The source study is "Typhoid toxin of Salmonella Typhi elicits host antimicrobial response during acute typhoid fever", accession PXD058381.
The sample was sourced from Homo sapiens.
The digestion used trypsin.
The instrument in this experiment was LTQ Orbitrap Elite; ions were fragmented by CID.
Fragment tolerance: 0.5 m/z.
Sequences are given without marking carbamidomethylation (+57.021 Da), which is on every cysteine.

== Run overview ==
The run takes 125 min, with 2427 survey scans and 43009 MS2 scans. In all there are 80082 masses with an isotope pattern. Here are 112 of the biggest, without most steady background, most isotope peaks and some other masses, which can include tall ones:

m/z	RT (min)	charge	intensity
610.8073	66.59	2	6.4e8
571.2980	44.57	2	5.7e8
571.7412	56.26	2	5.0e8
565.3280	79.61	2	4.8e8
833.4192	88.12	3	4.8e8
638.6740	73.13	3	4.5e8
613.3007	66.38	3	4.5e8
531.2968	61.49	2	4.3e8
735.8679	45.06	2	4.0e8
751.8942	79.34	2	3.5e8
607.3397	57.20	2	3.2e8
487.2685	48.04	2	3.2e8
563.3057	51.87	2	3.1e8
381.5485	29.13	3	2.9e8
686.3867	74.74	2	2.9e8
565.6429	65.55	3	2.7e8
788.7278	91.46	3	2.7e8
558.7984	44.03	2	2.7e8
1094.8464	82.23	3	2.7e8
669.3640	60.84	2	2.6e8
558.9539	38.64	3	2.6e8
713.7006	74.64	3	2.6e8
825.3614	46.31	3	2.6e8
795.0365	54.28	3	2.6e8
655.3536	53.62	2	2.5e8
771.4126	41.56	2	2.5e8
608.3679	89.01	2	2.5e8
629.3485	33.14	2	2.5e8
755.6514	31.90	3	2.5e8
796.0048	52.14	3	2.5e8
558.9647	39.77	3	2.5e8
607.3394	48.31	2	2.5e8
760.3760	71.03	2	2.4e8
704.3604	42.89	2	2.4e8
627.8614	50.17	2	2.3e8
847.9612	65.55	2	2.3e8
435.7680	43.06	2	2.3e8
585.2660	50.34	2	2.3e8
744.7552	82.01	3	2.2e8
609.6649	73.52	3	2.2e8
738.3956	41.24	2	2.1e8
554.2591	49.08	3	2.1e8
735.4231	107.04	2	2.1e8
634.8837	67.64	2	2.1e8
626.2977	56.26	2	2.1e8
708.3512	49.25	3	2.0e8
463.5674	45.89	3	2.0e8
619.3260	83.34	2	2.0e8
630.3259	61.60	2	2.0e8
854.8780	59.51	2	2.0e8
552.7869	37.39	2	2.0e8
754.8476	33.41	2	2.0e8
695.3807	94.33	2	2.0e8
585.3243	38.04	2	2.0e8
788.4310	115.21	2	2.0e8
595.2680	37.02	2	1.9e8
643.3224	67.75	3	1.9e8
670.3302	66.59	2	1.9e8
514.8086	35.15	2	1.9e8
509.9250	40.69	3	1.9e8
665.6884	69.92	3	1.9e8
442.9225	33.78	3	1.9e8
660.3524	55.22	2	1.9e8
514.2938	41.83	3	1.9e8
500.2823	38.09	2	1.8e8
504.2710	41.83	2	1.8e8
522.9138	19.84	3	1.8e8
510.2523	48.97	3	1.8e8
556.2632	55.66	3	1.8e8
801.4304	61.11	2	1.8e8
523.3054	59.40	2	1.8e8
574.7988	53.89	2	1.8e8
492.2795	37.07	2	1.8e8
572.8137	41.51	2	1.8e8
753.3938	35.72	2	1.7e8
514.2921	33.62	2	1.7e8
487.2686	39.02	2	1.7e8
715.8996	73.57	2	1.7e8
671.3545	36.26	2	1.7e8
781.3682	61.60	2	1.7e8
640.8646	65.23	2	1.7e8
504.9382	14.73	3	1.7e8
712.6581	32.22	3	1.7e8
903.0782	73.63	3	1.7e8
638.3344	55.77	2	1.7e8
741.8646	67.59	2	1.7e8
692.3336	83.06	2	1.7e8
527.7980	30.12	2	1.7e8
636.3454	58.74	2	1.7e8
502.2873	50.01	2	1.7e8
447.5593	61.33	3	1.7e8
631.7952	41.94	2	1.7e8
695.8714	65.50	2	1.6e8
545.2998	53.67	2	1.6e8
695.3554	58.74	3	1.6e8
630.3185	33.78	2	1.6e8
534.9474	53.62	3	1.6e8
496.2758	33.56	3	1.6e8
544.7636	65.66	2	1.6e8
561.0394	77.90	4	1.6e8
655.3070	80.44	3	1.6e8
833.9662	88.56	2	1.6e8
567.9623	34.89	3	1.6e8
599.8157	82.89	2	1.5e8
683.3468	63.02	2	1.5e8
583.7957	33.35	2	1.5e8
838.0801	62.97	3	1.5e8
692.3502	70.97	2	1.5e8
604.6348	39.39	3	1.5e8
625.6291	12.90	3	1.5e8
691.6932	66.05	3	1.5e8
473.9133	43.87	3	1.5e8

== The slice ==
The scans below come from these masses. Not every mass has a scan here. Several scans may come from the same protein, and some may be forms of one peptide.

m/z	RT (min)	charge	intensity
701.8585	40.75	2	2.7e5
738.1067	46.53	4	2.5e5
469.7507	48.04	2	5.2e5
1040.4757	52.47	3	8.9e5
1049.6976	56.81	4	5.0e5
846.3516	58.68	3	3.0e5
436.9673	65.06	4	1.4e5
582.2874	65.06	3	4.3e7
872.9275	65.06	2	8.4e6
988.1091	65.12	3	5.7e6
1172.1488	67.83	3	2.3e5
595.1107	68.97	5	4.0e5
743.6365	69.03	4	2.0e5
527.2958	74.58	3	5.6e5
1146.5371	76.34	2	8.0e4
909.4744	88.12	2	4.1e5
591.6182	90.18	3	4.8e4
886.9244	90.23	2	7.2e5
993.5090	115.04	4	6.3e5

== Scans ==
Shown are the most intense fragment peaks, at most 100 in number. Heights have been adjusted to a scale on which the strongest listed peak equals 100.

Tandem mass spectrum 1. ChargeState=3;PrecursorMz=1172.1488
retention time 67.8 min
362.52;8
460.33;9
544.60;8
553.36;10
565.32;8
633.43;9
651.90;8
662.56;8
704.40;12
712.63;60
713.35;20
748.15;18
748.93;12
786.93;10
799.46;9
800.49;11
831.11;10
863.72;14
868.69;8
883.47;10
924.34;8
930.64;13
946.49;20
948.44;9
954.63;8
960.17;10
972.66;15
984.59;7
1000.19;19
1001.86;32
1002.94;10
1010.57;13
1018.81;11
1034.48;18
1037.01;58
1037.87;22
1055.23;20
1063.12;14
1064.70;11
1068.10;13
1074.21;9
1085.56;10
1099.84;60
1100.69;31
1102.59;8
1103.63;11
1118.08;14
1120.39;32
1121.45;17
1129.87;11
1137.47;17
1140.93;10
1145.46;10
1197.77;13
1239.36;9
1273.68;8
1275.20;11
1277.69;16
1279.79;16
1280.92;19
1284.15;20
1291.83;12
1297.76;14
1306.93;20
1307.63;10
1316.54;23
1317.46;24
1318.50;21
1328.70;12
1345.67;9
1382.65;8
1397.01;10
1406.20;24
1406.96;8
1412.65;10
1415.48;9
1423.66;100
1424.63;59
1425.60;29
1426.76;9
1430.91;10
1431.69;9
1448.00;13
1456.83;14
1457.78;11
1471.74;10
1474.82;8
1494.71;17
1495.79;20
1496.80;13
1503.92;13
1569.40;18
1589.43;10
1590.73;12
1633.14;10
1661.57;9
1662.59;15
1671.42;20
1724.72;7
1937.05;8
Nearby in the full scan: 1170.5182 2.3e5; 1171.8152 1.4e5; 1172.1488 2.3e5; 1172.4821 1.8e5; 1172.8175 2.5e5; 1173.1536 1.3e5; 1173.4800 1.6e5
Best match: GCGEGCGPQGCPVCLAEETAPYESNEACGQLR as its M+1 isotope (0.85)
Fragment matches: y5 at 633.43, y6 at 704.40, y12^2 at 712.63, y13^2 at 748.15, b16^2 at 831.11, b18^2 or b10 at 960.17, b19-H2O^2 at 1001.86, b19^2 or y18-H2O^2 at 1010.57, y9 at 1034.48, b20-H2O^2 at 1037.01, b21-H2O^2 at 1085.56, y19^2 at 1099.84, b11-H2O at 1102.59, b11 at 1120.39, b11 iso1 at 1121.45, y10-H2O at 1145.46, y21^2 at 1197.77, b24-H2O^2 at 1275.20, y22^2 at 1277.69, b24^2 at 1284.15, b13 at 1316.54, y12 at 1423.66, y12 iso1 at 1424.63, y13 at 1494.71, y13 iso1 at 1495.79, b15 at 1589.43, y15 at 1724.72

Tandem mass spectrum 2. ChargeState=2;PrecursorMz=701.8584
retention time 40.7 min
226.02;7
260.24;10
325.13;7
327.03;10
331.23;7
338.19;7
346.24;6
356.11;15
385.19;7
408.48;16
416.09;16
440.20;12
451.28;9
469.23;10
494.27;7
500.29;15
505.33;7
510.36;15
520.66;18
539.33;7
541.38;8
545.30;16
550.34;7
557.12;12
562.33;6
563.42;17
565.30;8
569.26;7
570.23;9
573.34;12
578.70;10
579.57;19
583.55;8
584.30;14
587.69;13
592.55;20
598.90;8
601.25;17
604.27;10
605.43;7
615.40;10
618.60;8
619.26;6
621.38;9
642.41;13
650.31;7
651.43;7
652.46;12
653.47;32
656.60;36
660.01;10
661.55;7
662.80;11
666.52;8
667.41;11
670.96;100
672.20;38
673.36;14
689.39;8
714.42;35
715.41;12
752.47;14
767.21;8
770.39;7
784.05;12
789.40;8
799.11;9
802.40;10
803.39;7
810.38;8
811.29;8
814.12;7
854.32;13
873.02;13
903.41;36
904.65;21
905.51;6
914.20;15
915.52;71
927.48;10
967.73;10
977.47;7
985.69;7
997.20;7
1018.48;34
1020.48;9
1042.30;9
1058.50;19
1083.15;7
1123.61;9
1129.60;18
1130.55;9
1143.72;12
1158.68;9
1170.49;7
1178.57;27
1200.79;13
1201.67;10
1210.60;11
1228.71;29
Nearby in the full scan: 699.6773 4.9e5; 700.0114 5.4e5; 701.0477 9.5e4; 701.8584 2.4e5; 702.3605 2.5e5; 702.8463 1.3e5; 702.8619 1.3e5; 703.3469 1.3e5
Best match: (fo)-TVRDTLPSCAVR (0.65); else T(fo)VRDTLPSCAVR (0.05)
The doubt is over which residue is modified.
Fragment matches under the best match: b3 at 385.19, b4 at 500.29, y4 at 505.33, a5 at 573.34, b5-NH3 at 584.30, b5 at 601.25, y6 at 689.39, b6 at 714.42, b6 iso1 at 715.41, y7 at 802.40, y7 iso1 at 803.39, b7 at 811.29, y8 at 903.41, y9 at 1018.48, b9 at 1058.50, b10 at 1129.60, b10 iso1 at 1130.55, b11-H2O at 1210.60, b11 at 1228.71

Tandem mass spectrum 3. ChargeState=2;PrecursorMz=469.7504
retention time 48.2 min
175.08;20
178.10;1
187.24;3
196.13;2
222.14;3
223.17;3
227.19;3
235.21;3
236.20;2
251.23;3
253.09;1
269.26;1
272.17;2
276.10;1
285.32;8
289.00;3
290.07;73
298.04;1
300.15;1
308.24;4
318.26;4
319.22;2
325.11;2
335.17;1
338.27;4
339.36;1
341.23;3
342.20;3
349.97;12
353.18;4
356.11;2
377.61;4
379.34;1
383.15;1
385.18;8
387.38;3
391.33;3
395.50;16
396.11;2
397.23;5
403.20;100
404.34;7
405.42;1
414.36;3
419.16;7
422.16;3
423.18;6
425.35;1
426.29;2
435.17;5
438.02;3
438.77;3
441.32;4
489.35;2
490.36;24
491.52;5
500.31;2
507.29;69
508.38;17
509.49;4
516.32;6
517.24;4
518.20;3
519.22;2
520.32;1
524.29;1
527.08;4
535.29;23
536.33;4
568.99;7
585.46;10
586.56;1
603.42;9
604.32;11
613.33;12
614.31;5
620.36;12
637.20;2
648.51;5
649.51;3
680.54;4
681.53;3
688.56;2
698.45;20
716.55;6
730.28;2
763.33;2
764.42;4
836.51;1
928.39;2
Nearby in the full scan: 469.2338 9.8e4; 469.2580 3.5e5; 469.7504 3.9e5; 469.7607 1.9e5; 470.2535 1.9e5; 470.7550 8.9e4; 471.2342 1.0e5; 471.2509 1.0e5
Best match: SSLDITFR (0.70); else SSDLITFR (0.20)
Two adjacent residues could be the other way round.
Fragment matches under the best match: b2 or y1 at 175.08, b4-H2O at 385.18, b4 at 403.20, b4 iso1 at 404.34, y3 at 423.18, b5 at 516.32

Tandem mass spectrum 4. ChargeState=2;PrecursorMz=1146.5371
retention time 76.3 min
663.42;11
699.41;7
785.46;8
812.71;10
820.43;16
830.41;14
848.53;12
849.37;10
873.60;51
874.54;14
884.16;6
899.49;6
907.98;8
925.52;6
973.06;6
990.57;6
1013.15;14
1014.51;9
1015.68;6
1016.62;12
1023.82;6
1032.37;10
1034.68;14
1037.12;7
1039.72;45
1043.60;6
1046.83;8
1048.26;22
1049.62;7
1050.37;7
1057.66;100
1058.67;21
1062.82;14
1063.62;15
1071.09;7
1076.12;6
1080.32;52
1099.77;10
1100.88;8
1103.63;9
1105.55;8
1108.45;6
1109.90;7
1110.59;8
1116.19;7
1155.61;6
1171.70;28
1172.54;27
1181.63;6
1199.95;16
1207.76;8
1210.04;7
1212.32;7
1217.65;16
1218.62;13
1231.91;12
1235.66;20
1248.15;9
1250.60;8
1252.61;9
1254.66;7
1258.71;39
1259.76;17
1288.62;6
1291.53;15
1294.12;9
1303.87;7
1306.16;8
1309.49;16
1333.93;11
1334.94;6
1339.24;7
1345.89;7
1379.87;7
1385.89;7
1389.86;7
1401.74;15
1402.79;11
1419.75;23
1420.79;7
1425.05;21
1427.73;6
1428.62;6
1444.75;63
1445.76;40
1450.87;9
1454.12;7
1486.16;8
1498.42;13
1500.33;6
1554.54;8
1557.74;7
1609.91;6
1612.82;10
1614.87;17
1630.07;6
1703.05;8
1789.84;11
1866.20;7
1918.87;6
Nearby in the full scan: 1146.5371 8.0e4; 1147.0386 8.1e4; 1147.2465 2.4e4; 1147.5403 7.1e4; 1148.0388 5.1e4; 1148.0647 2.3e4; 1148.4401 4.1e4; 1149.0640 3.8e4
Best match: TICESSGIWSNPSPICQKLD (0.99)
Fragment matches: y5 at 663.42, a8 at 820.43, b8-H2O at 830.41, b8 at 848.53, y7 at 873.60, y7 iso1 at 874.54, b9-H2O at 1016.62, b9 at 1034.68, y18^2 at 1039.72, y9 at 1057.66, y9 iso1 at 1058.67, b19^2 at 1080.32, b10-H2O at 1103.63, y10 at 1171.70, b11-H2O at 1217.65, b11 at 1235.66, y11 at 1258.71, y11 iso1 at 1259.76, b13-H2O at 1401.74, b13-H2O iso1 at 1402.79, b13 at 1419.75, b13 iso1 at 1420.79, y12-NH3 at 1427.73, y12-NH3 iso1 at 1428.62, y12 at 1444.75, y12 iso1 at 1445.76, b15-NH3 at 1612.82, y14 at 1614.87, b16 at 1789.84

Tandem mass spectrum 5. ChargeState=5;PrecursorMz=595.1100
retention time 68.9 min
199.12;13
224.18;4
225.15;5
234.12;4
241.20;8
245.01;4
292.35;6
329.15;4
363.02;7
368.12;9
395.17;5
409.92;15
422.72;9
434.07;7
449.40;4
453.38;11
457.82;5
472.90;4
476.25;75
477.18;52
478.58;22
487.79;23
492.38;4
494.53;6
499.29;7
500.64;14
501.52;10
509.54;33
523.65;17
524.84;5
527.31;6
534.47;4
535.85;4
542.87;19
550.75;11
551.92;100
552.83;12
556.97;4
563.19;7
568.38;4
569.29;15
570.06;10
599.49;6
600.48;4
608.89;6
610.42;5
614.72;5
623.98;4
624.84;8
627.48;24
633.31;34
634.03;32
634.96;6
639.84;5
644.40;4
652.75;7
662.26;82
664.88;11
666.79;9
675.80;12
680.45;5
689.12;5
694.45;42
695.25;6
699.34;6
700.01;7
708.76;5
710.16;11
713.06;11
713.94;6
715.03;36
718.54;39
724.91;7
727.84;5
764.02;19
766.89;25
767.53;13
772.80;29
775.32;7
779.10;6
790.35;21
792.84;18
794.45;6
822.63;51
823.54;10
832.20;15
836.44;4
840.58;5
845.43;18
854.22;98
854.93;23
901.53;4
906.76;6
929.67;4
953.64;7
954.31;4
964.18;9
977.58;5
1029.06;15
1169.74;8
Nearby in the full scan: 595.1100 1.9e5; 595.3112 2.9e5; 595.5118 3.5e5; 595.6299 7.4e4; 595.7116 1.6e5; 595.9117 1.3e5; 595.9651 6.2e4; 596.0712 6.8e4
Best match: TPEPRPSLSHLLSQYYGAGVARDPGFR (0.90)
Fragment matches: b2 at 199.12, y7^2 at 409.92, y4 at 476.25, y9^2 at 487.79, b10^2 or y11^2 at 551.92, y12^2 at 633.31, b12^2 at 664.88, b18^3 at 666.79, y13^2 at 715.03, b14^2 at 772.80, y14^2 at 779.10, y15^2 at 822.63, b15^2 at 854.22, b17^2 at 964.18

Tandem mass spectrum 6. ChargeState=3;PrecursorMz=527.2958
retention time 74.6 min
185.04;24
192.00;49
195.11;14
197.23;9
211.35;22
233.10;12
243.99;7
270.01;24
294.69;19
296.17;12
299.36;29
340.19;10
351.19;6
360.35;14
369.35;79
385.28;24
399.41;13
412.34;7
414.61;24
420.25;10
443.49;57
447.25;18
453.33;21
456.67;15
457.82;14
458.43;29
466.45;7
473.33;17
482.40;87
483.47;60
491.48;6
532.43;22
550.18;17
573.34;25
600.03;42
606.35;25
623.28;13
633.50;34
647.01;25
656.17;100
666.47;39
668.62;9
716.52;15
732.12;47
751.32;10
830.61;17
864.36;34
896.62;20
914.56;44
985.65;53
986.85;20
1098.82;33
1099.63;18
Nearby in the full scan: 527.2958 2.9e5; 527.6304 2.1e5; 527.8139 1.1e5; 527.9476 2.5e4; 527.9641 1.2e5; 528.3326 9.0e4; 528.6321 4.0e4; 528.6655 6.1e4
Best match: (fo)-AGLLRPDYALLGHR (0.35)
Fragment matches: y3-H2O at 351.19, y3 at 369.35, y4 at 482.40, b10^2 at 550.18, b11^2 at 606.35, y11-H2O^2 at 647.01, y11^2 at 656.17, y6 at 666.47, b8 at 914.56, b9 at 985.65, b10 at 1098.82, b10 iso1 at 1099.63

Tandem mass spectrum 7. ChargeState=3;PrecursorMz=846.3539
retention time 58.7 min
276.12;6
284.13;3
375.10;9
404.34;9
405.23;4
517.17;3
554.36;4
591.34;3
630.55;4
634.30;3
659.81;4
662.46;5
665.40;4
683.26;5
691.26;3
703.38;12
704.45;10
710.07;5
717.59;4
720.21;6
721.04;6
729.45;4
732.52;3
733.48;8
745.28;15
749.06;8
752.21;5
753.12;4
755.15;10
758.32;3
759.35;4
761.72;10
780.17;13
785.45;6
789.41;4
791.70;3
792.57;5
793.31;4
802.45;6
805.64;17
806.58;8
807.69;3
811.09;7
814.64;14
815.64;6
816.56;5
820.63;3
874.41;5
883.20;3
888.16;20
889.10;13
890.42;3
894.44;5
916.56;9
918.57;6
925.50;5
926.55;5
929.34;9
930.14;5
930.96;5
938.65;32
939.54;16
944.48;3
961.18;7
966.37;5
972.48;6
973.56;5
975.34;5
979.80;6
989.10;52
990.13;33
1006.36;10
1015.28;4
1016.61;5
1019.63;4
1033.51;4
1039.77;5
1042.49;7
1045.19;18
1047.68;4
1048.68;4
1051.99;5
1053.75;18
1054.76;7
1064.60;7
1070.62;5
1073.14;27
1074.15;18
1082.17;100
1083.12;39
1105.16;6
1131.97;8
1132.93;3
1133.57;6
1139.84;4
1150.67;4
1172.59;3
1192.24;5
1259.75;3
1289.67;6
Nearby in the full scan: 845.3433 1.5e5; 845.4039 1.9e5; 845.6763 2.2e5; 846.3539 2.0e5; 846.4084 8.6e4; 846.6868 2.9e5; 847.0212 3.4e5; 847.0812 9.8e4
Best match: (fo)-SCVGETTESTQCEDEELEHLR (0.75); else S(fo)CVGETTESTQCEDEELEHLR (0.10)
The doubt is over which residue is modified.
Fragment matches under the best match: b2 at 276.12, b3 at 375.10, y4 at 554.36, b7-H2O at 745.28, y12^2 at 780.17, y13-H2O^2 at 814.64, y14^2 at 888.16, y7 at 925.50, y15-H2O^2 at 929.34, y15^2 at 938.65, y16^2 at 989.10, y17^2 at 1053.75, y18-H2O^2 at 1073.14, y18^2 at 1082.17

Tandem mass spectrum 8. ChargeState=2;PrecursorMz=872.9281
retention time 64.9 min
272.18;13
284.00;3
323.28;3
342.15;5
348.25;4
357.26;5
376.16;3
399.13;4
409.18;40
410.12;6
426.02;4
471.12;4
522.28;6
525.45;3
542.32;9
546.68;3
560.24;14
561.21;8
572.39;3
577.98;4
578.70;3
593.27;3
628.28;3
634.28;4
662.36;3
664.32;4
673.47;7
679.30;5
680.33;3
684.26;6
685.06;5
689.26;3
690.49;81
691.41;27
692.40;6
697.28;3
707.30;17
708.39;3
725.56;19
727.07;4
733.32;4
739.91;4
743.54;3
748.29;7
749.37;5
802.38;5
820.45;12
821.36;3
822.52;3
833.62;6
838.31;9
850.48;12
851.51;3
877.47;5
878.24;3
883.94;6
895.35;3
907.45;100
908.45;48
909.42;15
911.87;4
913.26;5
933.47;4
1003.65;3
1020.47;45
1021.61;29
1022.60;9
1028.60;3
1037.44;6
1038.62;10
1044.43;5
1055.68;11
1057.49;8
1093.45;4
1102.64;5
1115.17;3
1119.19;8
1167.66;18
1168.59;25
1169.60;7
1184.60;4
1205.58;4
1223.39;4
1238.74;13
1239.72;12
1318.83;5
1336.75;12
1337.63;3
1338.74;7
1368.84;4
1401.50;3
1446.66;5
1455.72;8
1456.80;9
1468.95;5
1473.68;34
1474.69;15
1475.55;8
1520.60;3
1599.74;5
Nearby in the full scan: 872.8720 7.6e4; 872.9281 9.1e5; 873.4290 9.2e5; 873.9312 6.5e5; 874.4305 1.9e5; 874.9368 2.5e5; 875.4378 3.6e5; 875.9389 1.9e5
Best match: EFTEAFLGCPAIHPR (0.99)
Fragment matches: y2 at 272.18, y3 at 409.18, y3 iso1 at 410.12, y4 at 522.28, b5-H2O at 560.24, y5 at 593.27, y6-NH3 at 673.47, y6 at 690.49, y6 iso1 at 691.41, a6 at 697.28, b6-H2O at 707.30, b6-H2O iso1 at 708.39, b6 at 725.56, b7-H2O at 820.45, b7-H2O iso1 at 821.36, b7 at 838.31, y7 at 850.48, y7 iso1 at 851.51, b8-H2O at 877.47, b8 at 895.35, y8 at 907.45, y8 iso1 at 908.45, y9-NH3 at 1003.65, y9 at 1020.47, y9 iso1 at 1021.61, b9-H2O at 1037.44, b9 at 1055.68, y10 at 1167.66, b11-H2O at 1205.58, y11 at 1238.74, y11 iso1 at 1239.72, b12 at 1336.75, b12 iso1 at 1337.63, b13-H2O at 1455.72, b13 at 1473.68, b13 iso1 at 1474.69

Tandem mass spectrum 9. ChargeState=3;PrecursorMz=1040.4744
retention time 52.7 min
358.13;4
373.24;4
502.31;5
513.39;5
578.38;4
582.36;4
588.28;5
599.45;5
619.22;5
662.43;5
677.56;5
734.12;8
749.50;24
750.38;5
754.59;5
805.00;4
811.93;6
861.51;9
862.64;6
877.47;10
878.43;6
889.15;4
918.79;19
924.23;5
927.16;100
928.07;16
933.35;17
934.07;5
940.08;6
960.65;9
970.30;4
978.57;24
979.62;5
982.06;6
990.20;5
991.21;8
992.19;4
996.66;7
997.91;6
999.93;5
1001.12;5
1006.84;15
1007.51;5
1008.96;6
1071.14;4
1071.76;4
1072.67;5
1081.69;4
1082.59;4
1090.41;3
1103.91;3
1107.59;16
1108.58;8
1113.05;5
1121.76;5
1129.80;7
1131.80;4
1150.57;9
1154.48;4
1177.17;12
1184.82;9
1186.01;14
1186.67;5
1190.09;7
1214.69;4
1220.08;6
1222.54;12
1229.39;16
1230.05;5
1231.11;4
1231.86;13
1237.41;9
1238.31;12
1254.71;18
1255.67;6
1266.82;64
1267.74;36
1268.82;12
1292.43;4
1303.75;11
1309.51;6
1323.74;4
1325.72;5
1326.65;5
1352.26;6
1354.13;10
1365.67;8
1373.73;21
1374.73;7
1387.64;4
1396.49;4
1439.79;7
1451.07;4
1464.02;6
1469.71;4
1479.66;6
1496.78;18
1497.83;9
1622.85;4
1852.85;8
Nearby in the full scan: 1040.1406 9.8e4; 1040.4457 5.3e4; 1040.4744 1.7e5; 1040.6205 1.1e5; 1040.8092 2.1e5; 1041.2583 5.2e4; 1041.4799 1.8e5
Best match: RSVAVYGQYGGQ(deam)PCVGNAFETQSCEPTR (0.35); else RSVAVYGQYGGQPCVGNAFETQSCEPTR as its M+1 isotope (0.30); else RSVAVYGQ(deam)YGGQPCVGNAFETQSCEPTR (0.15); else RSVAVYGQYGGQPCVGN(deam)AFETQSCEPTR (0.05)
Fragment matches under the best match: y3 at 373.24, y4 at 502.31, b5 at 513.39, y5 at 662.43, y6 at 749.50, y6 iso1 at 750.38, b8 at 861.51, b8 iso1 at 862.64, y7 at 877.47, y16^2 at 927.16, b18^2 at 933.35, y8 at 978.57, y8 iso1 at 979.62, a9 at 996.66, b20^2 at 1071.76, b10 at 1081.69, y9 at 1107.59, y9 iso1 at 1108.58, b22-H2O^2 at 1177.17, y22^2 at 1222.54, y10 at 1254.71, y10 iso1 at 1255.67, y11 at 1325.72, y12 at 1439.79, y13 at 1496.78, y13 iso1 at 1497.83, y16 at 1852.85

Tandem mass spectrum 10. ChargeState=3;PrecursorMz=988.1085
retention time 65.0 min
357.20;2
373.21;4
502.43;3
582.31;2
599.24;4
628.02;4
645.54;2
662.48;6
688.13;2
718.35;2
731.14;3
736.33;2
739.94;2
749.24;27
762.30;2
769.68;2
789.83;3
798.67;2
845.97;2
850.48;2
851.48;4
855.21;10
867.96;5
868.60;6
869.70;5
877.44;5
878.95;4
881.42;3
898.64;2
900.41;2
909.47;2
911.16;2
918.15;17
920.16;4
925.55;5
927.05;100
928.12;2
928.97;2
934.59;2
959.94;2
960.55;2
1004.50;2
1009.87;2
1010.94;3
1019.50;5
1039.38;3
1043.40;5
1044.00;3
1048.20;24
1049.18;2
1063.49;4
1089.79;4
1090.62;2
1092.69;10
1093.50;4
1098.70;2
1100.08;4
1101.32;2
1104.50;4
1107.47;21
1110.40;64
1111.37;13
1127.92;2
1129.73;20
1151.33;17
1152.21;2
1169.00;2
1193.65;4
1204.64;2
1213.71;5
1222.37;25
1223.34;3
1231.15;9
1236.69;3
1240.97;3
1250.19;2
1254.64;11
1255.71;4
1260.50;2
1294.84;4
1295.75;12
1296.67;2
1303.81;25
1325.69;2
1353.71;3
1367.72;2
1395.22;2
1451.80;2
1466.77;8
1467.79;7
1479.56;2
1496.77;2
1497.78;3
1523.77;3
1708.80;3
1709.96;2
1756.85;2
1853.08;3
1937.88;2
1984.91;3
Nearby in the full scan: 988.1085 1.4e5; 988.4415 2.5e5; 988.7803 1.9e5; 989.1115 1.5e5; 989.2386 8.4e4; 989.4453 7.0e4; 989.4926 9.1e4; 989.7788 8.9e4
Best match: SVAVYGQYGGQPCVGNAFETQSCEPTR (0.99)
Fragment matches: b4 at 357.20, y3 at 373.21, y5 at 662.48, y13^2 or y6 at 749.24, y14^2 at 798.67, b8-H2O at 850.48, b8-NH3 at 851.48, b17^2 at 855.21, b8 at 868.60, y7 at 877.44, y16-H2O^2 at 918.15, b9 at 925.55, y16^2 at 927.05, y8-H2O at 960.55, y18^2 at 1019.50, y19^2 at 1048.20, b11-H2O at 1092.69, y9 at 1107.47, b11 at 1110.40, b11 iso1 at 1111.37, y20^2 at 1129.73, b22^2 at 1151.33, y21^2 at 1193.65, y22^2 or b23-H2O^2 at 1222.37, b23^2 at 1231.15, y10-H2O at 1236.69, y10 at 1254.64, y10 iso1 at 1255.71, b24^2 at 1295.75, y23^2 at 1303.81, y11 at 1325.69, b13 at 1367.72, b14 at 1466.77, b14 iso1 at 1467.79, y13 at 1496.77, y13 iso1 at 1497.78, b15 at 1523.77, b17 at 1708.80, b17 iso1 at 1709.96, b19 at 1984.91

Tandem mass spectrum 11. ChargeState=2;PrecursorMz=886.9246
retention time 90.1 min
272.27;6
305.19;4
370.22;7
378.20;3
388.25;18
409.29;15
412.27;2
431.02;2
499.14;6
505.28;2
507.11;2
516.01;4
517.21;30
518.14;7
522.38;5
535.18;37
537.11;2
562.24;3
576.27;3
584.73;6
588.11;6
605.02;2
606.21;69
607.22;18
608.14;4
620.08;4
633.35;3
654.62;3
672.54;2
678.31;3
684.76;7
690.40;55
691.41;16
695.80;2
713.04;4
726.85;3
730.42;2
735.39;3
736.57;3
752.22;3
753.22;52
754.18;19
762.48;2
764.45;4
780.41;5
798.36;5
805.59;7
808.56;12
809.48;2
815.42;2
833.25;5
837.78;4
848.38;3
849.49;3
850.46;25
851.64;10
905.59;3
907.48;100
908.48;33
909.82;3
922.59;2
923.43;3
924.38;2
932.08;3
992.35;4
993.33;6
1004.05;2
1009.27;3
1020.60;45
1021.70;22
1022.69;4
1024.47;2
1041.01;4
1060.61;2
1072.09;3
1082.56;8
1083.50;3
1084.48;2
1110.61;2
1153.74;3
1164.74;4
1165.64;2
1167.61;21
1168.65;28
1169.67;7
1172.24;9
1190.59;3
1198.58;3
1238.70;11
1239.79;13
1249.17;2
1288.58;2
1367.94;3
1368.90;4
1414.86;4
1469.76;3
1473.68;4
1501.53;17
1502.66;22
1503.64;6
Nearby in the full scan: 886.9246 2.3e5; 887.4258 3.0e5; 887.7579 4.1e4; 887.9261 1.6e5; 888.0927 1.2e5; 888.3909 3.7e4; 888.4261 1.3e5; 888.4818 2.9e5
Against scan 8, the neutral mass is about 27.99 Da heavier. Shared peaks include that scan's y3, y4, y6, y7, y8, y9, y10 and y11. Moved by the same mass: scan 8's b6 to 753.22, b8 to 923.43, b9 to 1083.50.
Best match: (fo)-EFTEAFLGCPAIHPR (0.90)
Fragment matches: y2 at 272.27, b2 at 305.19, a3 at 378.20, b3-H2O at 388.25, y3 at 409.29, y4-NH3 at 505.28, b4-H2O at 517.21, b4-H2O iso1 at 518.14, y4 at 522.38, b4 at 535.18, b5 at 606.21, b5 iso1 at 607.22, y6-H2O at 672.54, y6 at 690.40, y6 iso1 at 691.41, b6 at 753.22, b6 iso1 at 754.18, y14^2 at 808.56, b7-H2O at 848.38, y7 at 850.46, y7 iso1 at 851.64, y8 at 907.48, y8 iso1 at 908.48, b8 at 923.43, y9 at 1020.60, y9 iso1 at 1021.70, b9 at 1083.50, b9 iso1 at 1084.48, y10 at 1167.61, y11 at 1238.70, a13 at 1473.68

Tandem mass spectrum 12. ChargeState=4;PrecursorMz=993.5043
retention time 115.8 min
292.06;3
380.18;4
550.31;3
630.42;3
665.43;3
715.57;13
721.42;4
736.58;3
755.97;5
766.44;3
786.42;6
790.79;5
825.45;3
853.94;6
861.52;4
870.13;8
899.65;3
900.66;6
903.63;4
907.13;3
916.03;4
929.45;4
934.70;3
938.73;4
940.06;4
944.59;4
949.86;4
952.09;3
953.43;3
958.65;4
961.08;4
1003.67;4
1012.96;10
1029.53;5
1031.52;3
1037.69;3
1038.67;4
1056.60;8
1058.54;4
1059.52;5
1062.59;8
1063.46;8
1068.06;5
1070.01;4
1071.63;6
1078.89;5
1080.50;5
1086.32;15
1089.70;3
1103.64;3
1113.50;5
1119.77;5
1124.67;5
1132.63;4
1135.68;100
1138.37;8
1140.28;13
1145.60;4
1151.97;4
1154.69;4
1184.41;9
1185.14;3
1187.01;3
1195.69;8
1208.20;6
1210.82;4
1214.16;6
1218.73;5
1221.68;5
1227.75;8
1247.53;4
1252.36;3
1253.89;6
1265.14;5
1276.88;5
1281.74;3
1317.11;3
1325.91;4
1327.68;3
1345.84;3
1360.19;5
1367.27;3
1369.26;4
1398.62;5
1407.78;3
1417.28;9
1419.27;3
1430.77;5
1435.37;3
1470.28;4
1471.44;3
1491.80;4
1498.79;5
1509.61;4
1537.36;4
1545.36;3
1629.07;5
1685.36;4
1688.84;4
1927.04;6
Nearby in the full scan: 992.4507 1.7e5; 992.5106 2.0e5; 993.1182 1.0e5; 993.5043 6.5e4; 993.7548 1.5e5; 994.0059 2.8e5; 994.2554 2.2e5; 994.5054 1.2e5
Best match: VEADVSLPSMQGDLKTTDLSIQSPSADLEVQAGQVNVK as its M+1 isotope (0.80); else VEADVSLPSMQGDLKTTDLSIQ(deam)SPSADLEVQAGQVNVK (0.05)
Either deamidation, or the instrument picked a heavier isotope.
Fragment matches under the best match: y7 at 715.57, b10 at 1029.53, y10 at 1071.63, y31^3 at 1086.32, b11-NH3 at 1140.28, y11 at 1184.41, y32^2 at 1685.36

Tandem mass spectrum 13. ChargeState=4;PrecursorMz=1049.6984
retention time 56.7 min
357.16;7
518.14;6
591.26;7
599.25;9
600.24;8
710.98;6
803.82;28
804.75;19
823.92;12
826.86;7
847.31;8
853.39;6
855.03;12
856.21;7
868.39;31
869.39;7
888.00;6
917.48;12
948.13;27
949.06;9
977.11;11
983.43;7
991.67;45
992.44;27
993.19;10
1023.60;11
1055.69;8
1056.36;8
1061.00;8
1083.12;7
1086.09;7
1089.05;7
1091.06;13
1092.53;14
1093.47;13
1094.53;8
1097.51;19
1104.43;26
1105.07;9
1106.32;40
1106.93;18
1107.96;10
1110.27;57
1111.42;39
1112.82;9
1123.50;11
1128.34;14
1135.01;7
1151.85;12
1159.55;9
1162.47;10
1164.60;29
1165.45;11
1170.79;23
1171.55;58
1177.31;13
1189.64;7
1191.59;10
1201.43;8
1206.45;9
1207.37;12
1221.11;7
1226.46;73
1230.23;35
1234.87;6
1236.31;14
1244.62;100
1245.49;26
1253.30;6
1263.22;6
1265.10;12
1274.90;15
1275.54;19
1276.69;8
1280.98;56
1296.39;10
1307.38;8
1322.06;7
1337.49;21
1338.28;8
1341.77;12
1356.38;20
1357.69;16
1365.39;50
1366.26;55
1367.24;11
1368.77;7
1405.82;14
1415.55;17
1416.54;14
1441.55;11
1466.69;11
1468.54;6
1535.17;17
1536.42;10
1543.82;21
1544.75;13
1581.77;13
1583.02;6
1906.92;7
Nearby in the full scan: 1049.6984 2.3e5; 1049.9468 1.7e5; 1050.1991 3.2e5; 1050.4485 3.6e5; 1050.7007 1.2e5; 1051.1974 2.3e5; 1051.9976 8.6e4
Against scan 10, the neutral mass is about 1233.46 Da heavier. Shared peaks include scan 10's b4, b8 and b14. Shifted by that mass, divided by the ion's charge: that scan's y14^2 to 1415.55 (y25^2 here), y16^2 to 1543.82 (y27^2 here).
Best match: SVAVYGQYGGQPCVGNAFETQ(deam)SCEPTRGCPTEEGCGER (0.70)
Fragment matches: b4 at 357.16, b8 at 868.39, b8 iso1 at 869.39, y16^2 at 948.13, y17^2 at 991.67, b19^2 at 993.19, b11-H2O at 1092.53, y19^2 at 1106.32, y30^3 at 1110.27, b22^2 at 1151.85, y31^3 at 1164.60, y20^2 at 1170.79, b12-H2O at 1189.64, y32^3 or b12 at 1207.37, y33^3 at 1226.46, y21^2 at 1244.62, y34^3 at 1280.98, b24^2 at 1296.39, y36^3 or y23^2 at 1337.49, y24^2 at 1365.39, y25^2 at 1415.55, b14 at 1466.69, y27^2 at 1543.82, b29^2 at 1581.77

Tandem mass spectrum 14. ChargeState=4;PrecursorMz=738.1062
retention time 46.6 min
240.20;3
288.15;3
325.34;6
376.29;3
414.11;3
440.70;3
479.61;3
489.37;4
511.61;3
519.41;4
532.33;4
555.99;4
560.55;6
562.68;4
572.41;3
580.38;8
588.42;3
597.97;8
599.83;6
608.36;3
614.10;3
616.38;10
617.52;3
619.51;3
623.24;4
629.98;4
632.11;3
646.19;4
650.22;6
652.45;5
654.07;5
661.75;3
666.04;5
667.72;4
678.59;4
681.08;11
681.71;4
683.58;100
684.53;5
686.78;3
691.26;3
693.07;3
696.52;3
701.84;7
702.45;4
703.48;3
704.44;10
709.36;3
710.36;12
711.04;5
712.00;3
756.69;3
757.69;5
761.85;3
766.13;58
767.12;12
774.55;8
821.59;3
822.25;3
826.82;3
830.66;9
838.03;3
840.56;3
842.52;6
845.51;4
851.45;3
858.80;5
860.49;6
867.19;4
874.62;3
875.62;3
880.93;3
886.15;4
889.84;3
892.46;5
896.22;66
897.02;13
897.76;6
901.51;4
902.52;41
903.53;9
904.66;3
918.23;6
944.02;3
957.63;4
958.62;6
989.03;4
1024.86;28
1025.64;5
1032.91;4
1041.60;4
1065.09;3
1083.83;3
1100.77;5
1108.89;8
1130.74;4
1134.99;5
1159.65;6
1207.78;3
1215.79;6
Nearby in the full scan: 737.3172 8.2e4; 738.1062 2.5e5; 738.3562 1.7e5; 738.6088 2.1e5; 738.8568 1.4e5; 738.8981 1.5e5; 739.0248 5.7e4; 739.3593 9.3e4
Best match: IHYTSTAQPCPYPMAPPN(deam)GHVSPVQAK (0.60); else IHYTSTAQPCPYPMAPPNGHVSPVQ(deam)AK (0.10)
The doubt is over which residue is modified.
Fragment matches under the best match: y17^3 at 597.97, y12^2 at 616.38, y19^3 at 683.58, b12^2 or y7-H2O at 710.36, y15^2 at 766.13, b7 at 774.55, y17^2 at 896.22, b8 at 902.52, b8 iso1 at 903.53, y19^2 at 1024.86, b10 at 1159.65

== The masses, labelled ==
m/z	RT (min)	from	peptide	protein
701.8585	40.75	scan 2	(fo)-TVRDTLPSCAVR (uncertain)	PGLYRP2, if the peptide is right
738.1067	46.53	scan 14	IHYTSTAQPCPYPMAPPN(deam)GHVSPVQAK (uncertain)	MASP2, if the peptide is right
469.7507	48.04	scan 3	SSLDITFR (uncertain)	MASP2, if the peptide is right
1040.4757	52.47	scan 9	RSVAVYGQYGGQ(deam)PCVGNAFETQSCEPTR (modification uncertain)	C7
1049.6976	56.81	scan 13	SVAVYGQYGGQPCVGNAFETQ(deam)SCEPTRGCPTEEGCGER (uncertain)	C7, if the peptide is right
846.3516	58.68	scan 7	(fo)-SCVGETTESTQCEDEELEHLR (site uncertain)	C7
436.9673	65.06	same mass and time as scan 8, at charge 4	EFTEAFLGCPAIHPR	PGLYRP2
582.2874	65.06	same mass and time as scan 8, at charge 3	EFTEAFLGCPAIHPR	PGLYRP2
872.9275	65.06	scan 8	EFTEAFLGCPAIHPR	PGLYRP2
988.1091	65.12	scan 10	SVAVYGQYGGQPCVGNAFETQSCEPTR	C7
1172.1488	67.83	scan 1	GCGEGCGPQGCPVCLAEETAPYESNEACGQLR as its M+1 isotope	FCGBP
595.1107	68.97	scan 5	TPEPRPSLSHLLSQYYGAGVARDPGFR	PGLYRP2
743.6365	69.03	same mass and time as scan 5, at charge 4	TPEPRPSLSHLLSQYYGAGVARDPGFR	PGLYRP2
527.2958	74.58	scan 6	(fo)-AGLLRPDYALLGHR (only a guess)	PGLYRP2, if the peptide is right
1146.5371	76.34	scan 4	TICESSGIWSNPSPICQKLD	SELL
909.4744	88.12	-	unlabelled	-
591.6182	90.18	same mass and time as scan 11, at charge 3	(fo)-EFTEAFLGCPAIHPR	PGLYRP2
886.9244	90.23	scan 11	(fo)-EFTEAFLGCPAIHPR	PGLYRP2
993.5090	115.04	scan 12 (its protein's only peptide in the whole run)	VEADVSLPSMQGDLKTTDLSIQSPSADLEVQAGQVNVK as its M+1 isotope (uncertain)	AHNAK2 (rests on one peptide)

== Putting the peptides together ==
- Scans 5, 8 and 11: 2 peptides of N-acetylmuramoyl-L-alanine amidase (PGLYRP2, Q96PD5). These scans cover residues 289-315 and 371-385 of its 576 residues. Scans 2 and 6 may belong here too.
- Scans 7, 9 and 10: 3 peptides of Complement component C7 (C7, P10643). These scans cover residues 50-77 and 534-554 of its 843 residues. Scan 13 may belong here too.